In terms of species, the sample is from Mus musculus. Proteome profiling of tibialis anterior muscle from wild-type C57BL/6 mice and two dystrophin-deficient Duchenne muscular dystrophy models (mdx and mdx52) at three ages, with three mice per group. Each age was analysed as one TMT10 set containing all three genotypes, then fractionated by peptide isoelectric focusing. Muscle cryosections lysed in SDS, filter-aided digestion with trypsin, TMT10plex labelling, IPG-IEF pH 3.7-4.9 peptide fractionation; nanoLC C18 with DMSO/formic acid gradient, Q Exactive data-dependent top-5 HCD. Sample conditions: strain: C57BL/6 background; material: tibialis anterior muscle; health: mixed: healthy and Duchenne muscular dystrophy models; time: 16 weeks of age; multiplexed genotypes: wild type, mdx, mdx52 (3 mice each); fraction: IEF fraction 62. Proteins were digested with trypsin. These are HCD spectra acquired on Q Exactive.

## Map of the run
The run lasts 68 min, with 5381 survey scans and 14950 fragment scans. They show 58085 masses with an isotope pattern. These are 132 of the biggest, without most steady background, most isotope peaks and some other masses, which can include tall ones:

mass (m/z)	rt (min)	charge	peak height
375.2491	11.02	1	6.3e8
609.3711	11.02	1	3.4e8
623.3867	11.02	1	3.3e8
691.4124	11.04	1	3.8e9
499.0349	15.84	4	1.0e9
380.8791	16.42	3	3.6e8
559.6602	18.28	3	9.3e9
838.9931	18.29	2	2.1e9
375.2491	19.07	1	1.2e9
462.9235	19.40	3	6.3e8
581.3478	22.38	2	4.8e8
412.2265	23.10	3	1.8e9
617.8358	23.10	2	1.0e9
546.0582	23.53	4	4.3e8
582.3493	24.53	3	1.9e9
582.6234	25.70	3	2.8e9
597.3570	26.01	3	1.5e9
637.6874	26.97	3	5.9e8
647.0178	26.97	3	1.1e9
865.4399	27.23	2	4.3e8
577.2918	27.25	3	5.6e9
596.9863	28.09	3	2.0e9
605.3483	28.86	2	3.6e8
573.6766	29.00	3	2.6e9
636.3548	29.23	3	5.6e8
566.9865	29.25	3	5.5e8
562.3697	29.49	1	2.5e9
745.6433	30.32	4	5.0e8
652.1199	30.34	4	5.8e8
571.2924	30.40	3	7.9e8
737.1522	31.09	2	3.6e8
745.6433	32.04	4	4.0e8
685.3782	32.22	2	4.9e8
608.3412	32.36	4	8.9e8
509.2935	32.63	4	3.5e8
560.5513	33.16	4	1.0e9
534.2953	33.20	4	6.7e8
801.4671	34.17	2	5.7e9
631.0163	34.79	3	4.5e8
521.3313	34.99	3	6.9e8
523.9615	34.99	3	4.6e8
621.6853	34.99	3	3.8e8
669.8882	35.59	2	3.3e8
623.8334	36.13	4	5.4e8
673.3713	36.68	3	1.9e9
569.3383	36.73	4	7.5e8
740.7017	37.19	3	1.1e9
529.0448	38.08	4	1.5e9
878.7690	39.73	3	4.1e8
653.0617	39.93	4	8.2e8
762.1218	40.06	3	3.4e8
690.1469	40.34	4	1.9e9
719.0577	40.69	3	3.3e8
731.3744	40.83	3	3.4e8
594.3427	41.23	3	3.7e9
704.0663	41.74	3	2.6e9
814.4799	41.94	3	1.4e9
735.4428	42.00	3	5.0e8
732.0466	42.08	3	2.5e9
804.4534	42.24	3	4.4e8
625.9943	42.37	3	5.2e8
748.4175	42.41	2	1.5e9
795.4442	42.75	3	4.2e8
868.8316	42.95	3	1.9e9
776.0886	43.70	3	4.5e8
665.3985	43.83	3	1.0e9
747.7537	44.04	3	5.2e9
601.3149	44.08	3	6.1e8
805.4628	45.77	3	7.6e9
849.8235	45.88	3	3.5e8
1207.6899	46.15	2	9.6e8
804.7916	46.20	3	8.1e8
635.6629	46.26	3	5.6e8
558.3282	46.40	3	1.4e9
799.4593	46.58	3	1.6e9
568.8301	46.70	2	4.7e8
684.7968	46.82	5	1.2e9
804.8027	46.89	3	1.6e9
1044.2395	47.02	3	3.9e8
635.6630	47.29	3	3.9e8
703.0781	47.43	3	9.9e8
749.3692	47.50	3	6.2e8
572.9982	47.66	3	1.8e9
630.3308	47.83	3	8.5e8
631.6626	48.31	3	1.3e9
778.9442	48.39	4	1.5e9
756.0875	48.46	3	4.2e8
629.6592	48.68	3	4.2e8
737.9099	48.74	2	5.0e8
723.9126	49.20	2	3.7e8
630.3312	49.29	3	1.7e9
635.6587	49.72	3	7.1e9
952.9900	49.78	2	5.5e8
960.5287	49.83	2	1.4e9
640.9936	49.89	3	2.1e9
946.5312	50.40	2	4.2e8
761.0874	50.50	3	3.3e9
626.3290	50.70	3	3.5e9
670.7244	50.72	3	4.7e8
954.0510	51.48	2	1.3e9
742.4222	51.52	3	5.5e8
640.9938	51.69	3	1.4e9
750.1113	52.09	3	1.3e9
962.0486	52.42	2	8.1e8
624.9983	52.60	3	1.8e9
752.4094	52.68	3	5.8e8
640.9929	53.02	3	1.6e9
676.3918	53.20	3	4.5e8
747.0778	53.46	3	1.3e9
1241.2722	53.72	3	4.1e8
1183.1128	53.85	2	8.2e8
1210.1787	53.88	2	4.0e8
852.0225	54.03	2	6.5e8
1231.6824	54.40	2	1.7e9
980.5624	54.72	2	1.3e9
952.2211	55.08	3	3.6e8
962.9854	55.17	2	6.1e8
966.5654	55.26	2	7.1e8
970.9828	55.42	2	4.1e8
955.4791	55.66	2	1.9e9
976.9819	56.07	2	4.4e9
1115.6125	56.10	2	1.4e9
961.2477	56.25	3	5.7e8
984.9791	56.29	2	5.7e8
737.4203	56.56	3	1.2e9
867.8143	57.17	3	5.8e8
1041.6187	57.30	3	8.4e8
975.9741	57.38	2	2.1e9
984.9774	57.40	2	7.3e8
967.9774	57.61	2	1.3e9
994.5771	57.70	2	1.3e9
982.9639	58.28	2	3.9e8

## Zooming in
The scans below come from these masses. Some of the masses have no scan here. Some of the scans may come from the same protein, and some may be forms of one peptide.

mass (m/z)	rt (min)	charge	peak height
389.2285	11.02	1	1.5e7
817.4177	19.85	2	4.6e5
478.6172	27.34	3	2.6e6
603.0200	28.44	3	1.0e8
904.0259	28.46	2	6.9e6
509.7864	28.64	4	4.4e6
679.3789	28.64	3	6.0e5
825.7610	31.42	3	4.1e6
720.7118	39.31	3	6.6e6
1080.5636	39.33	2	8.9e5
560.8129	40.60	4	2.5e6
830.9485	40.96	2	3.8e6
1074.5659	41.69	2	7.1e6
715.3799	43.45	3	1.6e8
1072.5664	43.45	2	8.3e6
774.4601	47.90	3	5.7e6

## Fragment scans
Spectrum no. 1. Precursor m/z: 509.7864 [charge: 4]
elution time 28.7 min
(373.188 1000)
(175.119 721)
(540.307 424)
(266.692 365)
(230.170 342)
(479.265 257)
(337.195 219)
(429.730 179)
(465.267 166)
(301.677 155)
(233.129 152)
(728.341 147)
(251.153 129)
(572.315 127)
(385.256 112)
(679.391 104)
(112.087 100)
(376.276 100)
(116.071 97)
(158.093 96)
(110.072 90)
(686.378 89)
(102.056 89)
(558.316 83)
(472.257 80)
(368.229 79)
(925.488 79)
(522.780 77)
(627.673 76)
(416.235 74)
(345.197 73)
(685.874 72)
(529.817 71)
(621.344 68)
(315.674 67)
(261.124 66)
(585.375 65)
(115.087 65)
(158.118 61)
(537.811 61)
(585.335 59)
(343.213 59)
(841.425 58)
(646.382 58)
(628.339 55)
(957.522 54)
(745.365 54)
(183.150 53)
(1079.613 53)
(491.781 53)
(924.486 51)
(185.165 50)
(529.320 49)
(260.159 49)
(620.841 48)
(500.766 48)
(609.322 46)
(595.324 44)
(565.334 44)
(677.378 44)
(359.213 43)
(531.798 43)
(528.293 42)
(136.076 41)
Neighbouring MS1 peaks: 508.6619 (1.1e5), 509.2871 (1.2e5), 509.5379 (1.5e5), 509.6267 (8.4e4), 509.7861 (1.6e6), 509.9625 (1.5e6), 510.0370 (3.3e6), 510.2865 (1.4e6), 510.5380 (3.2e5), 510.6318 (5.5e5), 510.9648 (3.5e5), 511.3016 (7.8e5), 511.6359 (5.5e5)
Best match: (tmt)-DREDLVPYTGEK(tmt)R
Match confidence: near certain
From: Tropomodulin-1 (Tmod1, P49813)
Matched peaks: 102.056 is imm. E, 112.087 is imm. R-NH3, 136.076 is imm. Y, 158.093 is y1-NH3, 175.119 is y1, 230.170 is cleaved tag, 233.129 is int PY-CO, 251.153 is b2²⁺, 261.124 is int PY, 266.692 is y2²⁺, 315.674 is b3²⁺, 345.197 is b1, 373.188 is b4²⁺, 429.730 is b5²⁺, 479.265 is b6²⁺, 491.781 is y6²⁺, 531.798 is y7-NH3²⁺, 540.307 is y7²⁺, 609.322 is b8²⁺, 621.344 is b12³⁺, 646.382 is y9²⁺, 728.341 is b4-NH3, 745.365 is b4, 841.425 is b5-NH3, 957.522 is b6, 1079.613 is y7

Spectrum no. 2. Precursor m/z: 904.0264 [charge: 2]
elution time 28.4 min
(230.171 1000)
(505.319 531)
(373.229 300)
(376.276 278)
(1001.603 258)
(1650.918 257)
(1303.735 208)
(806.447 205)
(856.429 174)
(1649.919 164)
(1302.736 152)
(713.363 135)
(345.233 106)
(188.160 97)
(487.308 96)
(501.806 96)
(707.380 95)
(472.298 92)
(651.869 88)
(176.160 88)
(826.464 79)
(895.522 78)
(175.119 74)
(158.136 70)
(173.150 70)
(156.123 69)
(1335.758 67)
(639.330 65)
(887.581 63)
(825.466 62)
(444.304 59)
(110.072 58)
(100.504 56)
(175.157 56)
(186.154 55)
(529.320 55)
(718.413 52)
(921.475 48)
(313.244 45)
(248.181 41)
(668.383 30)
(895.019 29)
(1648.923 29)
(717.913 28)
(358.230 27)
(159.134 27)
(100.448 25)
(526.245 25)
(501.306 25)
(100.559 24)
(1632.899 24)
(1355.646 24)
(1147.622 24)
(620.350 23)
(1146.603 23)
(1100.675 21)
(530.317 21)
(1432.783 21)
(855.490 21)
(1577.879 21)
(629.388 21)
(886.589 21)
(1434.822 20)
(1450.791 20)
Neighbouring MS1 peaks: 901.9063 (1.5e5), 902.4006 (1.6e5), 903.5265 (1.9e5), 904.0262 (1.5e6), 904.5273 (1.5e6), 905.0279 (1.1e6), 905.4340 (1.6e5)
Best match: (tmt)-E(me)VGK(tmt)DVSDEK(tmt)
Match confidence: very likely
From: Citrate synthase, mitochondrial (Cs, Q9CZU6)
Matched peaks: 230.171 is cleaved tag, 345.233 is a1, 373.229 is b1, 376.276 is y1, 444.304 is a2, 472.298 is b2, 487.308 is y2-H2O, 501.306 is b5²⁺, 505.319 is y2, 529.320 is b3, 530.317 is int GK(tmt)D, 620.350 is y3, 629.388 is int VGK(tmt)D, 651.869 is b8²⁺, 668.383 is y8²⁺, 707.380 is y4, 717.913 is y9²⁺, 806.447 is y5, 886.589 is b4, 895.019 is prec-H2O²⁺, 895.522 is prec-NH3²⁺, 921.475 is y6, 1001.603 is b5, 1100.675 is b6, 1302.736 is b8, 1303.735 is b8+i, 1335.758 is y8, 1434.822 is y9

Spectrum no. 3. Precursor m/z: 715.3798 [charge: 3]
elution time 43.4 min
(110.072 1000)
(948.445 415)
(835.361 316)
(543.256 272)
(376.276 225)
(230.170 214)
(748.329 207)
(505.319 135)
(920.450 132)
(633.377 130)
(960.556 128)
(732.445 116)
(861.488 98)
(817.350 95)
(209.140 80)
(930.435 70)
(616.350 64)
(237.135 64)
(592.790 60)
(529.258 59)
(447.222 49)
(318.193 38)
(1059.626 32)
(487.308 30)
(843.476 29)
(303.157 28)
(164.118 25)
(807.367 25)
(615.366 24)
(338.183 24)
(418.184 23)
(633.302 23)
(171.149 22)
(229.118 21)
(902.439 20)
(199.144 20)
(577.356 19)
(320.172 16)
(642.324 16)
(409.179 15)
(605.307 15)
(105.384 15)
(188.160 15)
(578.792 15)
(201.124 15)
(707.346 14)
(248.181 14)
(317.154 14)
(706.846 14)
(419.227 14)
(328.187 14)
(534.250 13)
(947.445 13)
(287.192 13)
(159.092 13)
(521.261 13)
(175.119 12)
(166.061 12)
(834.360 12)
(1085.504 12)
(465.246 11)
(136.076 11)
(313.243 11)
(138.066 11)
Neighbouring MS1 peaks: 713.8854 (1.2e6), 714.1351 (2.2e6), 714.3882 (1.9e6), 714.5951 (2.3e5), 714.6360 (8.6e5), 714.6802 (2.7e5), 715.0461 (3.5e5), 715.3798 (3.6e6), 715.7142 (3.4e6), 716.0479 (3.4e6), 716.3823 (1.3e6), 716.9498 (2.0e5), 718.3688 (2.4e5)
Best match: (tmt)-GC(cam)WDSIHVVEVQEK(tmt)
Match confidence: near certain
From: F-actin-capping protein subunit beta (Capzb, P47757)
Matched peaks: 110.072 is imm. H, 159.092 is imm. W, 171.149 is int VV-CO, 199.144 is int VV, 201.124 is int SI, 209.140 is int HV-CO, 229.118 is int VE, 230.170 is cleaved tag, 237.135 is int HV, 287.192 is b1, 320.172 is int SIH-H2O, 328.187 is int VVE, 338.183 is int SIH, 376.276 is y1, 419.227 is a2, 447.222 is b2, 465.246 is int HVVE, 487.308 is y2-H2O, 505.319 is y2, 534.250 is b7-H2O²⁺, 543.256 is b7²⁺, 592.790 is b8²⁺, 605.307 is a3, 615.366 is y3-H2O, 616.350 is y3-NH3, 633.302 is b3, 633.377 is y3, 642.324 is b9²⁺, 706.846 is b10²⁺, 707.346 is b10²⁺+i, 732.445 is y4, 748.329 is b4, 807.367 is a5, 817.350 is b5-H2O, 835.361 is b5, 843.476 is y5-H2O, 861.488 is y5, 920.450 is a6, 930.435 is b6-H2O, 948.445 is b6, 960.556 is y6, 1059.626 is y7, 1085.504 is b7

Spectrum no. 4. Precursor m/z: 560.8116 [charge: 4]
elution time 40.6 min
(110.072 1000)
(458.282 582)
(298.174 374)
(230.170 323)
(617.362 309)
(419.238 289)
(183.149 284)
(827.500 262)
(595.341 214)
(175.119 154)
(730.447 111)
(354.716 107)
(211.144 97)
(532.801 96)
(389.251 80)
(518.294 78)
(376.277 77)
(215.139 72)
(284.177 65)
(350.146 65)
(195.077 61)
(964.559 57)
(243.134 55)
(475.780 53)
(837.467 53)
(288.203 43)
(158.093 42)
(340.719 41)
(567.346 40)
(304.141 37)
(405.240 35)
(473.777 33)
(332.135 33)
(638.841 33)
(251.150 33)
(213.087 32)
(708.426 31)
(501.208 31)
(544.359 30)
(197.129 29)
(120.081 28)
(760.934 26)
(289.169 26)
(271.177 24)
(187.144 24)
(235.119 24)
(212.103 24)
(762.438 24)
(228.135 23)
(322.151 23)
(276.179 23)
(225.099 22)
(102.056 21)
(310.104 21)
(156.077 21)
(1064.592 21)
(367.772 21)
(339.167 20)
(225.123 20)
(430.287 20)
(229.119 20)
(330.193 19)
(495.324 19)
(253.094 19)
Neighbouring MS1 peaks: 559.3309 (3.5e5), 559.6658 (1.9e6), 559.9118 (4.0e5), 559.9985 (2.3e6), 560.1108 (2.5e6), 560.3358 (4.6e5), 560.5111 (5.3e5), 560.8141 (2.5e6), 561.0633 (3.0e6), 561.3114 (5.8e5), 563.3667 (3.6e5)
Best match: (tmt)-K(succ)HLEINPDHPIVETLR
Match confidence: very likely
From: Heat shock protein HSP 90-beta (Hsp90ab1, P11499)
Matched peaks: 102.056 is imm. E, 110.072 is imm. H, 158.093 is y1-NH3, 175.119 is y1, 183.149 is int PI-CO, 187.144 is int TL-CO, 197.129 is int TL-H2O, 211.144 is int PI, 212.103 is int NP, 213.087 is int PD, 215.139 is int TL, 225.099 is int DH-CO, 225.123 is int LE-H2O, 228.135 is int IN, 229.119 is int VE, 230.170 is cleaved tag, 235.119 is int HP, 243.134 is int LE, 251.150 is int HL, 253.094 is int DH, 271.177 is y2-NH3, 288.203 is y2, 289.169 is b2-H2O²⁺, 298.174 is b2²⁺, 350.146 is int PDH, 354.716 is b3²⁺, 389.251 is y3, 419.238 is b4²⁺, 430.287 is a1, 458.282 is b1, 473.777 is y8-H2O²⁺, 475.780 is b5²⁺, 518.294 is y4, 532.801 is b6²⁺, 567.346 is a2, 595.341 is b2, 617.362 is y5, 638.841 is b8²⁺, 708.426 is b3, 730.447 is y6, 827.500 is y7, 837.467 is b4, 964.559 is y8, 1064.592 is b6

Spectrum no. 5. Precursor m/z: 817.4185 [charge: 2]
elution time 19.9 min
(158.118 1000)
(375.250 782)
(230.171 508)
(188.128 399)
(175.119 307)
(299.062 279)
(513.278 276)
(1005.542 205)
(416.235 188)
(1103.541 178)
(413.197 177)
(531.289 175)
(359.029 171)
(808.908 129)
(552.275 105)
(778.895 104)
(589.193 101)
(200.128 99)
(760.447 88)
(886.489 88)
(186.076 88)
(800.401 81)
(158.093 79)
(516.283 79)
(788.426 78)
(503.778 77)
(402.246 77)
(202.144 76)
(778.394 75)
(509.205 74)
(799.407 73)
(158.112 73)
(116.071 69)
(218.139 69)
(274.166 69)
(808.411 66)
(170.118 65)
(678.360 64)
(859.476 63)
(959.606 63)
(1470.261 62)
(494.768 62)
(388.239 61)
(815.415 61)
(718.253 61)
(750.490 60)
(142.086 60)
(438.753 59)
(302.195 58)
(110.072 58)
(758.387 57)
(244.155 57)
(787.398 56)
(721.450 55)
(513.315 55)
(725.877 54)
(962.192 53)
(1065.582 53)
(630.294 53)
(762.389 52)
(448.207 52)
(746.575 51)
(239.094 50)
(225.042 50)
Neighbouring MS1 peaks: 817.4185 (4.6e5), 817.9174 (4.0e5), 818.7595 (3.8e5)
Best match: no reliable match

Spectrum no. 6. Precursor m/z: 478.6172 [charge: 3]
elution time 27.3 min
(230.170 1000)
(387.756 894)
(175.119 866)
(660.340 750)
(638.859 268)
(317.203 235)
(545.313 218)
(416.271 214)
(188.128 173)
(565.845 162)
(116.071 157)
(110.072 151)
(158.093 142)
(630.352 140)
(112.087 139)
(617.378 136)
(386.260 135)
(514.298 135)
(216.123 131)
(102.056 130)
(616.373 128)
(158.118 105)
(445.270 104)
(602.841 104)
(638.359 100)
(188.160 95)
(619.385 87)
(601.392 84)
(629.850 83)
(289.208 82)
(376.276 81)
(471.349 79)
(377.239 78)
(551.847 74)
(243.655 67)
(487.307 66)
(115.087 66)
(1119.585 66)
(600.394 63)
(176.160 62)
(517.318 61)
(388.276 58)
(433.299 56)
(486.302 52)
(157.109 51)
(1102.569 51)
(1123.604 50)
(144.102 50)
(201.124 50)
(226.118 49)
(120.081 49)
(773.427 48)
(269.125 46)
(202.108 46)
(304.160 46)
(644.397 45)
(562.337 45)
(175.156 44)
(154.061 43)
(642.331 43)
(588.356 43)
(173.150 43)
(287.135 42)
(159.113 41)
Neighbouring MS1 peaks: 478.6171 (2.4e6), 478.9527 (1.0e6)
Best match: (tmt)-SVEDLK(tmt)ER
Match confidence: near certain
From: DNA methyltransferase 1-associated protein 1 (Dmap1, Q9JI44)
Matched peaks: 102.056 is imm. E, 112.087 is imm. R-NH3, 157.109 is y1-H2O, 158.093 is y1-NH3, 175.119 is y1, 230.170 is cleaved tag, 287.135 is y2-NH3, 289.208 is a1, 304.160 is y2, 317.203 is b1, 387.756 is y4²⁺, 388.276 is a2, 416.271 is b2, 445.270 is y5²⁺, 471.349 is int LK(tmt), 487.307 is int K(tmt)E, 517.318 is a3, 545.313 is b3, 565.845 is b6²⁺, 600.394 is int LK(tmt)E, 642.331 is b4-H2O, 644.397 is y3-NH3, 660.340 is b4, 773.427 is b5

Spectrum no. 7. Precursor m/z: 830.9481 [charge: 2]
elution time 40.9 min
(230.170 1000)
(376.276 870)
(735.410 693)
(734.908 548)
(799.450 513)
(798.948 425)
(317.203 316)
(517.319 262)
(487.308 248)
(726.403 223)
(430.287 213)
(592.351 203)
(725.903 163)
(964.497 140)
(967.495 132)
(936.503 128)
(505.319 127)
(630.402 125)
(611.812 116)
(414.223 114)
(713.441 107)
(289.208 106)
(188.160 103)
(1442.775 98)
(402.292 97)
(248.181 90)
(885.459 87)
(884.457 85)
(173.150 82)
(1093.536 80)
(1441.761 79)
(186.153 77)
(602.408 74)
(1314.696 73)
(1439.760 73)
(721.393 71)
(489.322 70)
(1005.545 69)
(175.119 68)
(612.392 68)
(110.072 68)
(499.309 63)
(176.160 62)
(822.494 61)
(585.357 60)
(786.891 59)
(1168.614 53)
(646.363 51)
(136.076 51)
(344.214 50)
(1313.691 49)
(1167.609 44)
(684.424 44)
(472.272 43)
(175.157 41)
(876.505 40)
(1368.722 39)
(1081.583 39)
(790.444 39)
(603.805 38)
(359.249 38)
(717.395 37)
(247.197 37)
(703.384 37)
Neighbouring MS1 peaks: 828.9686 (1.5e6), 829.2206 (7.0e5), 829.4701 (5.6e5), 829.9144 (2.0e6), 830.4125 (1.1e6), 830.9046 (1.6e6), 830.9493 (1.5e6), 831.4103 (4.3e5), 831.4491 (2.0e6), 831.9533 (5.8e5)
Best match: (tmt)-SLSLM(ox)YESEK(tmt)
Match confidence: near certain
From: Synaptosomal-associated protein 29 (Snap29, Q9ERB0)
Matched peaks: 136.076 is imm. Y, 230.170 is cleaved tag, 289.208 is a1, 317.203 is b1, 359.249 is y1-NH3, 376.276 is y1, 402.292 is a2, 430.287 is b2, 487.308 is y2-H2O, 489.322 is a3, 499.309 is b3-H2O, 505.319 is y2, 517.319 is b3, 592.351 is y3, 602.408 is a4, 612.392 is b4-H2O, 630.402 is b4, 703.384 is y4-H2O, 713.441 is b5-CH4SO, 721.393 is y4, 798.948 is prec-CH4SO²⁺, 799.450 is prec-CH4SO²⁺+i, 876.505 is b6-CH4SO, 884.457 is y5, 885.459 is y5+i, 967.495 is y6-CH4SO, 1005.545 is b7-CH4SO, 1167.609 is y8-CH4SO, 1168.614 is y8-CH4SO+i

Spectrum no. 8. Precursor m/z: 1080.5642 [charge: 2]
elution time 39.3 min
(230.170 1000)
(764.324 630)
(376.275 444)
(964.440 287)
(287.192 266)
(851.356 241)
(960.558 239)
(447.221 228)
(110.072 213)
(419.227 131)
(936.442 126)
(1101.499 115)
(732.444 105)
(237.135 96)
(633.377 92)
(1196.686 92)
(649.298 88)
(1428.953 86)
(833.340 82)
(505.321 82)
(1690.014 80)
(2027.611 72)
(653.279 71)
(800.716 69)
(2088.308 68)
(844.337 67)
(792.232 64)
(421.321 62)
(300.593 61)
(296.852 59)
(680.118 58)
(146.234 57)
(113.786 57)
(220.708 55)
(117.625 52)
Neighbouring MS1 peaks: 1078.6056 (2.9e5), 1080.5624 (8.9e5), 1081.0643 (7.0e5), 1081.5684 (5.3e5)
Against scan 3, the neutral mass is about 16.00 Da heavier. Shared peaks include that scan's b1, b2, y1, y2, y3, y4 and y6. Shifted by that mass: scan 3's b3 to 649.298, b4 to 764.324, b5 to 851.356, b6 to 964.440, b7 to 1101.499.
Best match: (tmt)-GC(cam)W(ox)DSIHVVEVQEK(tmt)
Match confidence: very likely
From: F-actin-capping protein subunit beta (Capzb, P47757)
Matched peaks: 110.072 is imm. H, 230.170 is cleaved tag, 237.135 is int HV, 287.192 is b1, 376.275 is y1, 419.227 is a2, 447.221 is b2, 505.321 is y2, 633.377 is y3, 649.298 is b3, 732.444 is y4, 764.324 is b4, 833.340 is b5-H2O, 851.356 is b5, 936.442 is a6, 960.558 is y6, 964.440 is b6, 1101.499 is b7, 1196.686 is y8

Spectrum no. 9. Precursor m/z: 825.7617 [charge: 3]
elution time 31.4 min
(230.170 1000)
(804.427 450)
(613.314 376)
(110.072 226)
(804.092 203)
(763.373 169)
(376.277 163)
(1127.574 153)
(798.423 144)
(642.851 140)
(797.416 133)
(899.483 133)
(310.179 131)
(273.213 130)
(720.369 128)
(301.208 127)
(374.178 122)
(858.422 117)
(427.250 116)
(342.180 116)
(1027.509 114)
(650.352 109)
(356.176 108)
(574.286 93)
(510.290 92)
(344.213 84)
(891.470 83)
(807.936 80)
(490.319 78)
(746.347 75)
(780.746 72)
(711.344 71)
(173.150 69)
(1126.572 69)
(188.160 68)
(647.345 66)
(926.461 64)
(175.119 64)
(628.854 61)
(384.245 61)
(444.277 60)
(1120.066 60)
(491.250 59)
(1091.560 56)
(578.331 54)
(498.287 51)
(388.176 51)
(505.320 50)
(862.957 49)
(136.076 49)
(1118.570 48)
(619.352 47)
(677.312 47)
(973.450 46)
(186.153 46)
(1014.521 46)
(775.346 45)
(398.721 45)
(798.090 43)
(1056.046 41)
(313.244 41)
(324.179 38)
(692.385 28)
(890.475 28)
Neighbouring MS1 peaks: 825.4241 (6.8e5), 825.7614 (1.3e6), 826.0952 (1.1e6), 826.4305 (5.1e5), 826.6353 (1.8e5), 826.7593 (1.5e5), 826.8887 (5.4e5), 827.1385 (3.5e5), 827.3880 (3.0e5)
Best match: (tmt)-AM(ox)NDQGK(tmt)EVTEFC(cam)NK(tmt) selected as M+1
Match confidence: near certain
From: Prostaglandin E synthase 2 (Ptges2, Q8BWM0)
Matched peaks: 230.170 is cleaved tag, 273.213 is a1, 301.208 is b1, 376.277 is y1, 384.245 is b2-CH4SO, 490.319 is y2, 498.287 is b3-CH4SO, 613.314 is b4-CH4SO, 650.352 is y3, 677.312 is b4, 797.416 is y4, 798.423 is y9-NH3²⁺, 804.092 is prec-CH4SO³⁺, 804.427 is prec-CH4SO³⁺+i, 890.475 is y11-H2O²⁺, 899.483 is y11²⁺, 926.461 is y5, 1027.509 is y6, 1126.572 is y7, 1127.574 is y7+i

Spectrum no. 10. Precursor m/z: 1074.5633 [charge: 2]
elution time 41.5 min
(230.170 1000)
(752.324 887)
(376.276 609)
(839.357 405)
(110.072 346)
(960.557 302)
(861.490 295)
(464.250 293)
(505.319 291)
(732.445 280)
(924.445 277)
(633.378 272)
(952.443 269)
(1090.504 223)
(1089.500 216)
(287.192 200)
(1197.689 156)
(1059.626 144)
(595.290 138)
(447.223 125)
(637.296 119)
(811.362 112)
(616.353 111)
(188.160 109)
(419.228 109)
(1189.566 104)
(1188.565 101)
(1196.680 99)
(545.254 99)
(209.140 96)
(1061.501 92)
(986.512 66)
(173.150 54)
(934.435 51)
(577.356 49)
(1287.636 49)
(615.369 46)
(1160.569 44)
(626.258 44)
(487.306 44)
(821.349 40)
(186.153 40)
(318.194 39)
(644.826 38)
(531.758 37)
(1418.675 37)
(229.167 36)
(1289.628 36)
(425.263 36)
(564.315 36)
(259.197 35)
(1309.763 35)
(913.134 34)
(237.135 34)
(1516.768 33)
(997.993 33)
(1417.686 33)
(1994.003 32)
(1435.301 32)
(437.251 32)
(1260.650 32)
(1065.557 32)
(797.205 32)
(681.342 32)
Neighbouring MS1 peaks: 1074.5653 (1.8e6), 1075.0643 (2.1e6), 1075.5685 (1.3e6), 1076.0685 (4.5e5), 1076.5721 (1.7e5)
Relative to scan 3, this peptide measures about 3.99 Da heavier. The peaks in common include that scan's b2, y1, y2, y3, y4, y5, y6 and y7. Moved by the same mass: that scan's b3 to 637.296, b4 to 752.324, b5 to 839.357, b6 to 952.443, b7 to 1089.500.
Best match: (tmt)-GC(cam)W(kyn)DSIHVVEVQEK(tmt)
Match confidence: very likely
From: F-actin-capping protein subunit beta (Capzb, P47757)
Matched peaks: 110.072 is imm. H, 209.140 is int HV-CO, 230.170 is cleaved tag, 237.135 is int HV, 259.197 is a1, 287.192 is b1, 376.276 is y1, 419.228 is a2, 437.251 is int SIHV, 447.223 is b2, 487.306 is y2-H2O, 505.319 is y2, 545.254 is b7²⁺, 615.369 is y3-H2O, 616.353 is y3-NH3, 633.378 is y3, 637.296 is b3, 732.445 is y4, 752.324 is b4, 811.362 is a5, 821.349 is b5-H2O, 839.357 is b5, 861.490 is y5, 924.445 is a6, 934.435 is b6-H2O, 952.443 is b6, 960.557 is y6, 1059.626 is y7, 1061.501 is a7, 1065.557 is prec-H2O²⁺, 1089.500 is b7, 1090.504 is b7+i, 1160.569 is a8, 1188.565 is b8, 1189.566 is b8+i, 1196.680 is y8, 1287.636 is b9, 1309.763 is y9

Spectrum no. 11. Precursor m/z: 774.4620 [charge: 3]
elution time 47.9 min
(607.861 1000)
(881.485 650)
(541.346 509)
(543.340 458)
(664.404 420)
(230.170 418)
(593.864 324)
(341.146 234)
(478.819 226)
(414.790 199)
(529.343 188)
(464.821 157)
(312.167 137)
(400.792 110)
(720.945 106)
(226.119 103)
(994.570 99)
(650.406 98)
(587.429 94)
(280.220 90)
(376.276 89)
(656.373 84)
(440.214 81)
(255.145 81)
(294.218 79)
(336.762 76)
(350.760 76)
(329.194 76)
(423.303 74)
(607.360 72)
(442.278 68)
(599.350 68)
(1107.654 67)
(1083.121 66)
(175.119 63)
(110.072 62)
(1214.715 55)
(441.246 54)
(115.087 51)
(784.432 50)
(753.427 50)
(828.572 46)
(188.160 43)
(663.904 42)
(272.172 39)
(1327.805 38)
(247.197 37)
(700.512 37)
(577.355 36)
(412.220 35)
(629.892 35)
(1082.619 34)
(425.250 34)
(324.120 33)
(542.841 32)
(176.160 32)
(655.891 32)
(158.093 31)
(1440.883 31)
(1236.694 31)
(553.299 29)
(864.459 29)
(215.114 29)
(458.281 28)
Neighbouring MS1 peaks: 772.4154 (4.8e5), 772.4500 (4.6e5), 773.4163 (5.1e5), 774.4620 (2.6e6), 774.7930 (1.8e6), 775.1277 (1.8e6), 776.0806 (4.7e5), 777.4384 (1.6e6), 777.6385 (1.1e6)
Best match: (tmt)-K(tmt)LQQEELLPQDVLGPR
Match confidence: near certain
From: La ribonucleoprotein 4B (Larp4b, A0ABJ3HP94)
Matched peaks: 158.093 is y1-NH3, 175.119 is y1, 226.119 is int PQ, 230.170 is cleaved tag, 255.145 is y2-NH3, 272.172 is y2, 294.218 is b1²⁺, 312.167 is y3-NH3, 329.194 is y3, 341.146 is int PQD, 350.760 is b2²⁺, 414.790 is b3²⁺, 425.250 is y4-NH3, 440.214 is int PQDV, 441.246 is y8²⁺, 442.278 is y4, 478.819 is b4²⁺, 541.346 is y5, 543.340 is b5²⁺, 553.299 is int PQDVL, 587.429 is b1, 599.350 is b6-NH3²⁺, 607.861 is b6²⁺, 655.891 is b7-NH3²⁺, 656.373 is y6, 664.404 is b7²⁺, 700.512 is b2, 720.945 is b8²⁺, 784.432 is y7, 828.572 is b3, 864.459 is y8-NH3, 881.485 is y8, 994.570 is y9, 1107.654 is y10, 1214.715 is b6, 1236.694 is y11, 1327.805 is b7, 1440.883 is b8

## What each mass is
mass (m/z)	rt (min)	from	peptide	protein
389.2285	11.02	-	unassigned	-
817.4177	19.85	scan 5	unassigned	-
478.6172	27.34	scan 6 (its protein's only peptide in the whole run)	(tmt)-SVEDLK(tmt)ER	Dmap1 (rests on one peptide)
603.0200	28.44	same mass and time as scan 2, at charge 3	(tmt)-E(me)VGK(tmt)DVSDEK(tmt)	Cs
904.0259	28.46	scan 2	(tmt)-E(me)VGK(tmt)DVSDEK(tmt)	Cs
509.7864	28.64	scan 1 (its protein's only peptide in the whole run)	(tmt)-DREDLVPYTGEK(tmt)R	Tmod1 (rests on one peptide)
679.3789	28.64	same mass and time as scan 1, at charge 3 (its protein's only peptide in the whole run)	(tmt)-DREDLVPYTGEK(tmt)R	Tmod1 (rests on one peptide)
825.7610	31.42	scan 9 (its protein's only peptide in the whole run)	(tmt)-AM(ox)NDQGK(tmt)EVTEFC(cam)NK(tmt) selected as M+1	Ptges2 (rests on one peptide)
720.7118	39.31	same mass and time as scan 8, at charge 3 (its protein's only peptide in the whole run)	(tmt)-GC(cam)W(ox)DSIHVVEVQEK(tmt)	Capzb (rests on one peptide)
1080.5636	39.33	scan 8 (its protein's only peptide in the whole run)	(tmt)-GC(cam)W(ox)DSIHVVEVQEK(tmt)	Capzb (rests on one peptide)
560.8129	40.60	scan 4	(tmt)-K(succ)HLEINPDHPIVETLR	Hsp90ab1
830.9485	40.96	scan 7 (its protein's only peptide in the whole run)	(tmt)-SLSLM(ox)YESEK(tmt)	Snap29 (rests on one peptide)
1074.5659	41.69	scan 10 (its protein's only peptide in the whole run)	(tmt)-GC(cam)W(kyn)DSIHVVEVQEK(tmt)	Capzb (rests on one peptide)
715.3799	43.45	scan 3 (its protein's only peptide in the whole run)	(tmt)-GC(cam)WDSIHVVEVQEK(tmt)	Capzb (rests on one peptide)
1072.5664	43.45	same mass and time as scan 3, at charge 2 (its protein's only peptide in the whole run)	(tmt)-GC(cam)WDSIHVVEVQEK(tmt)	Capzb (rests on one peptide)
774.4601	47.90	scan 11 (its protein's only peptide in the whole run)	(tmt)-K(tmt)LQQEELLPQDVLGPR	Larp4b (rests on one peptide)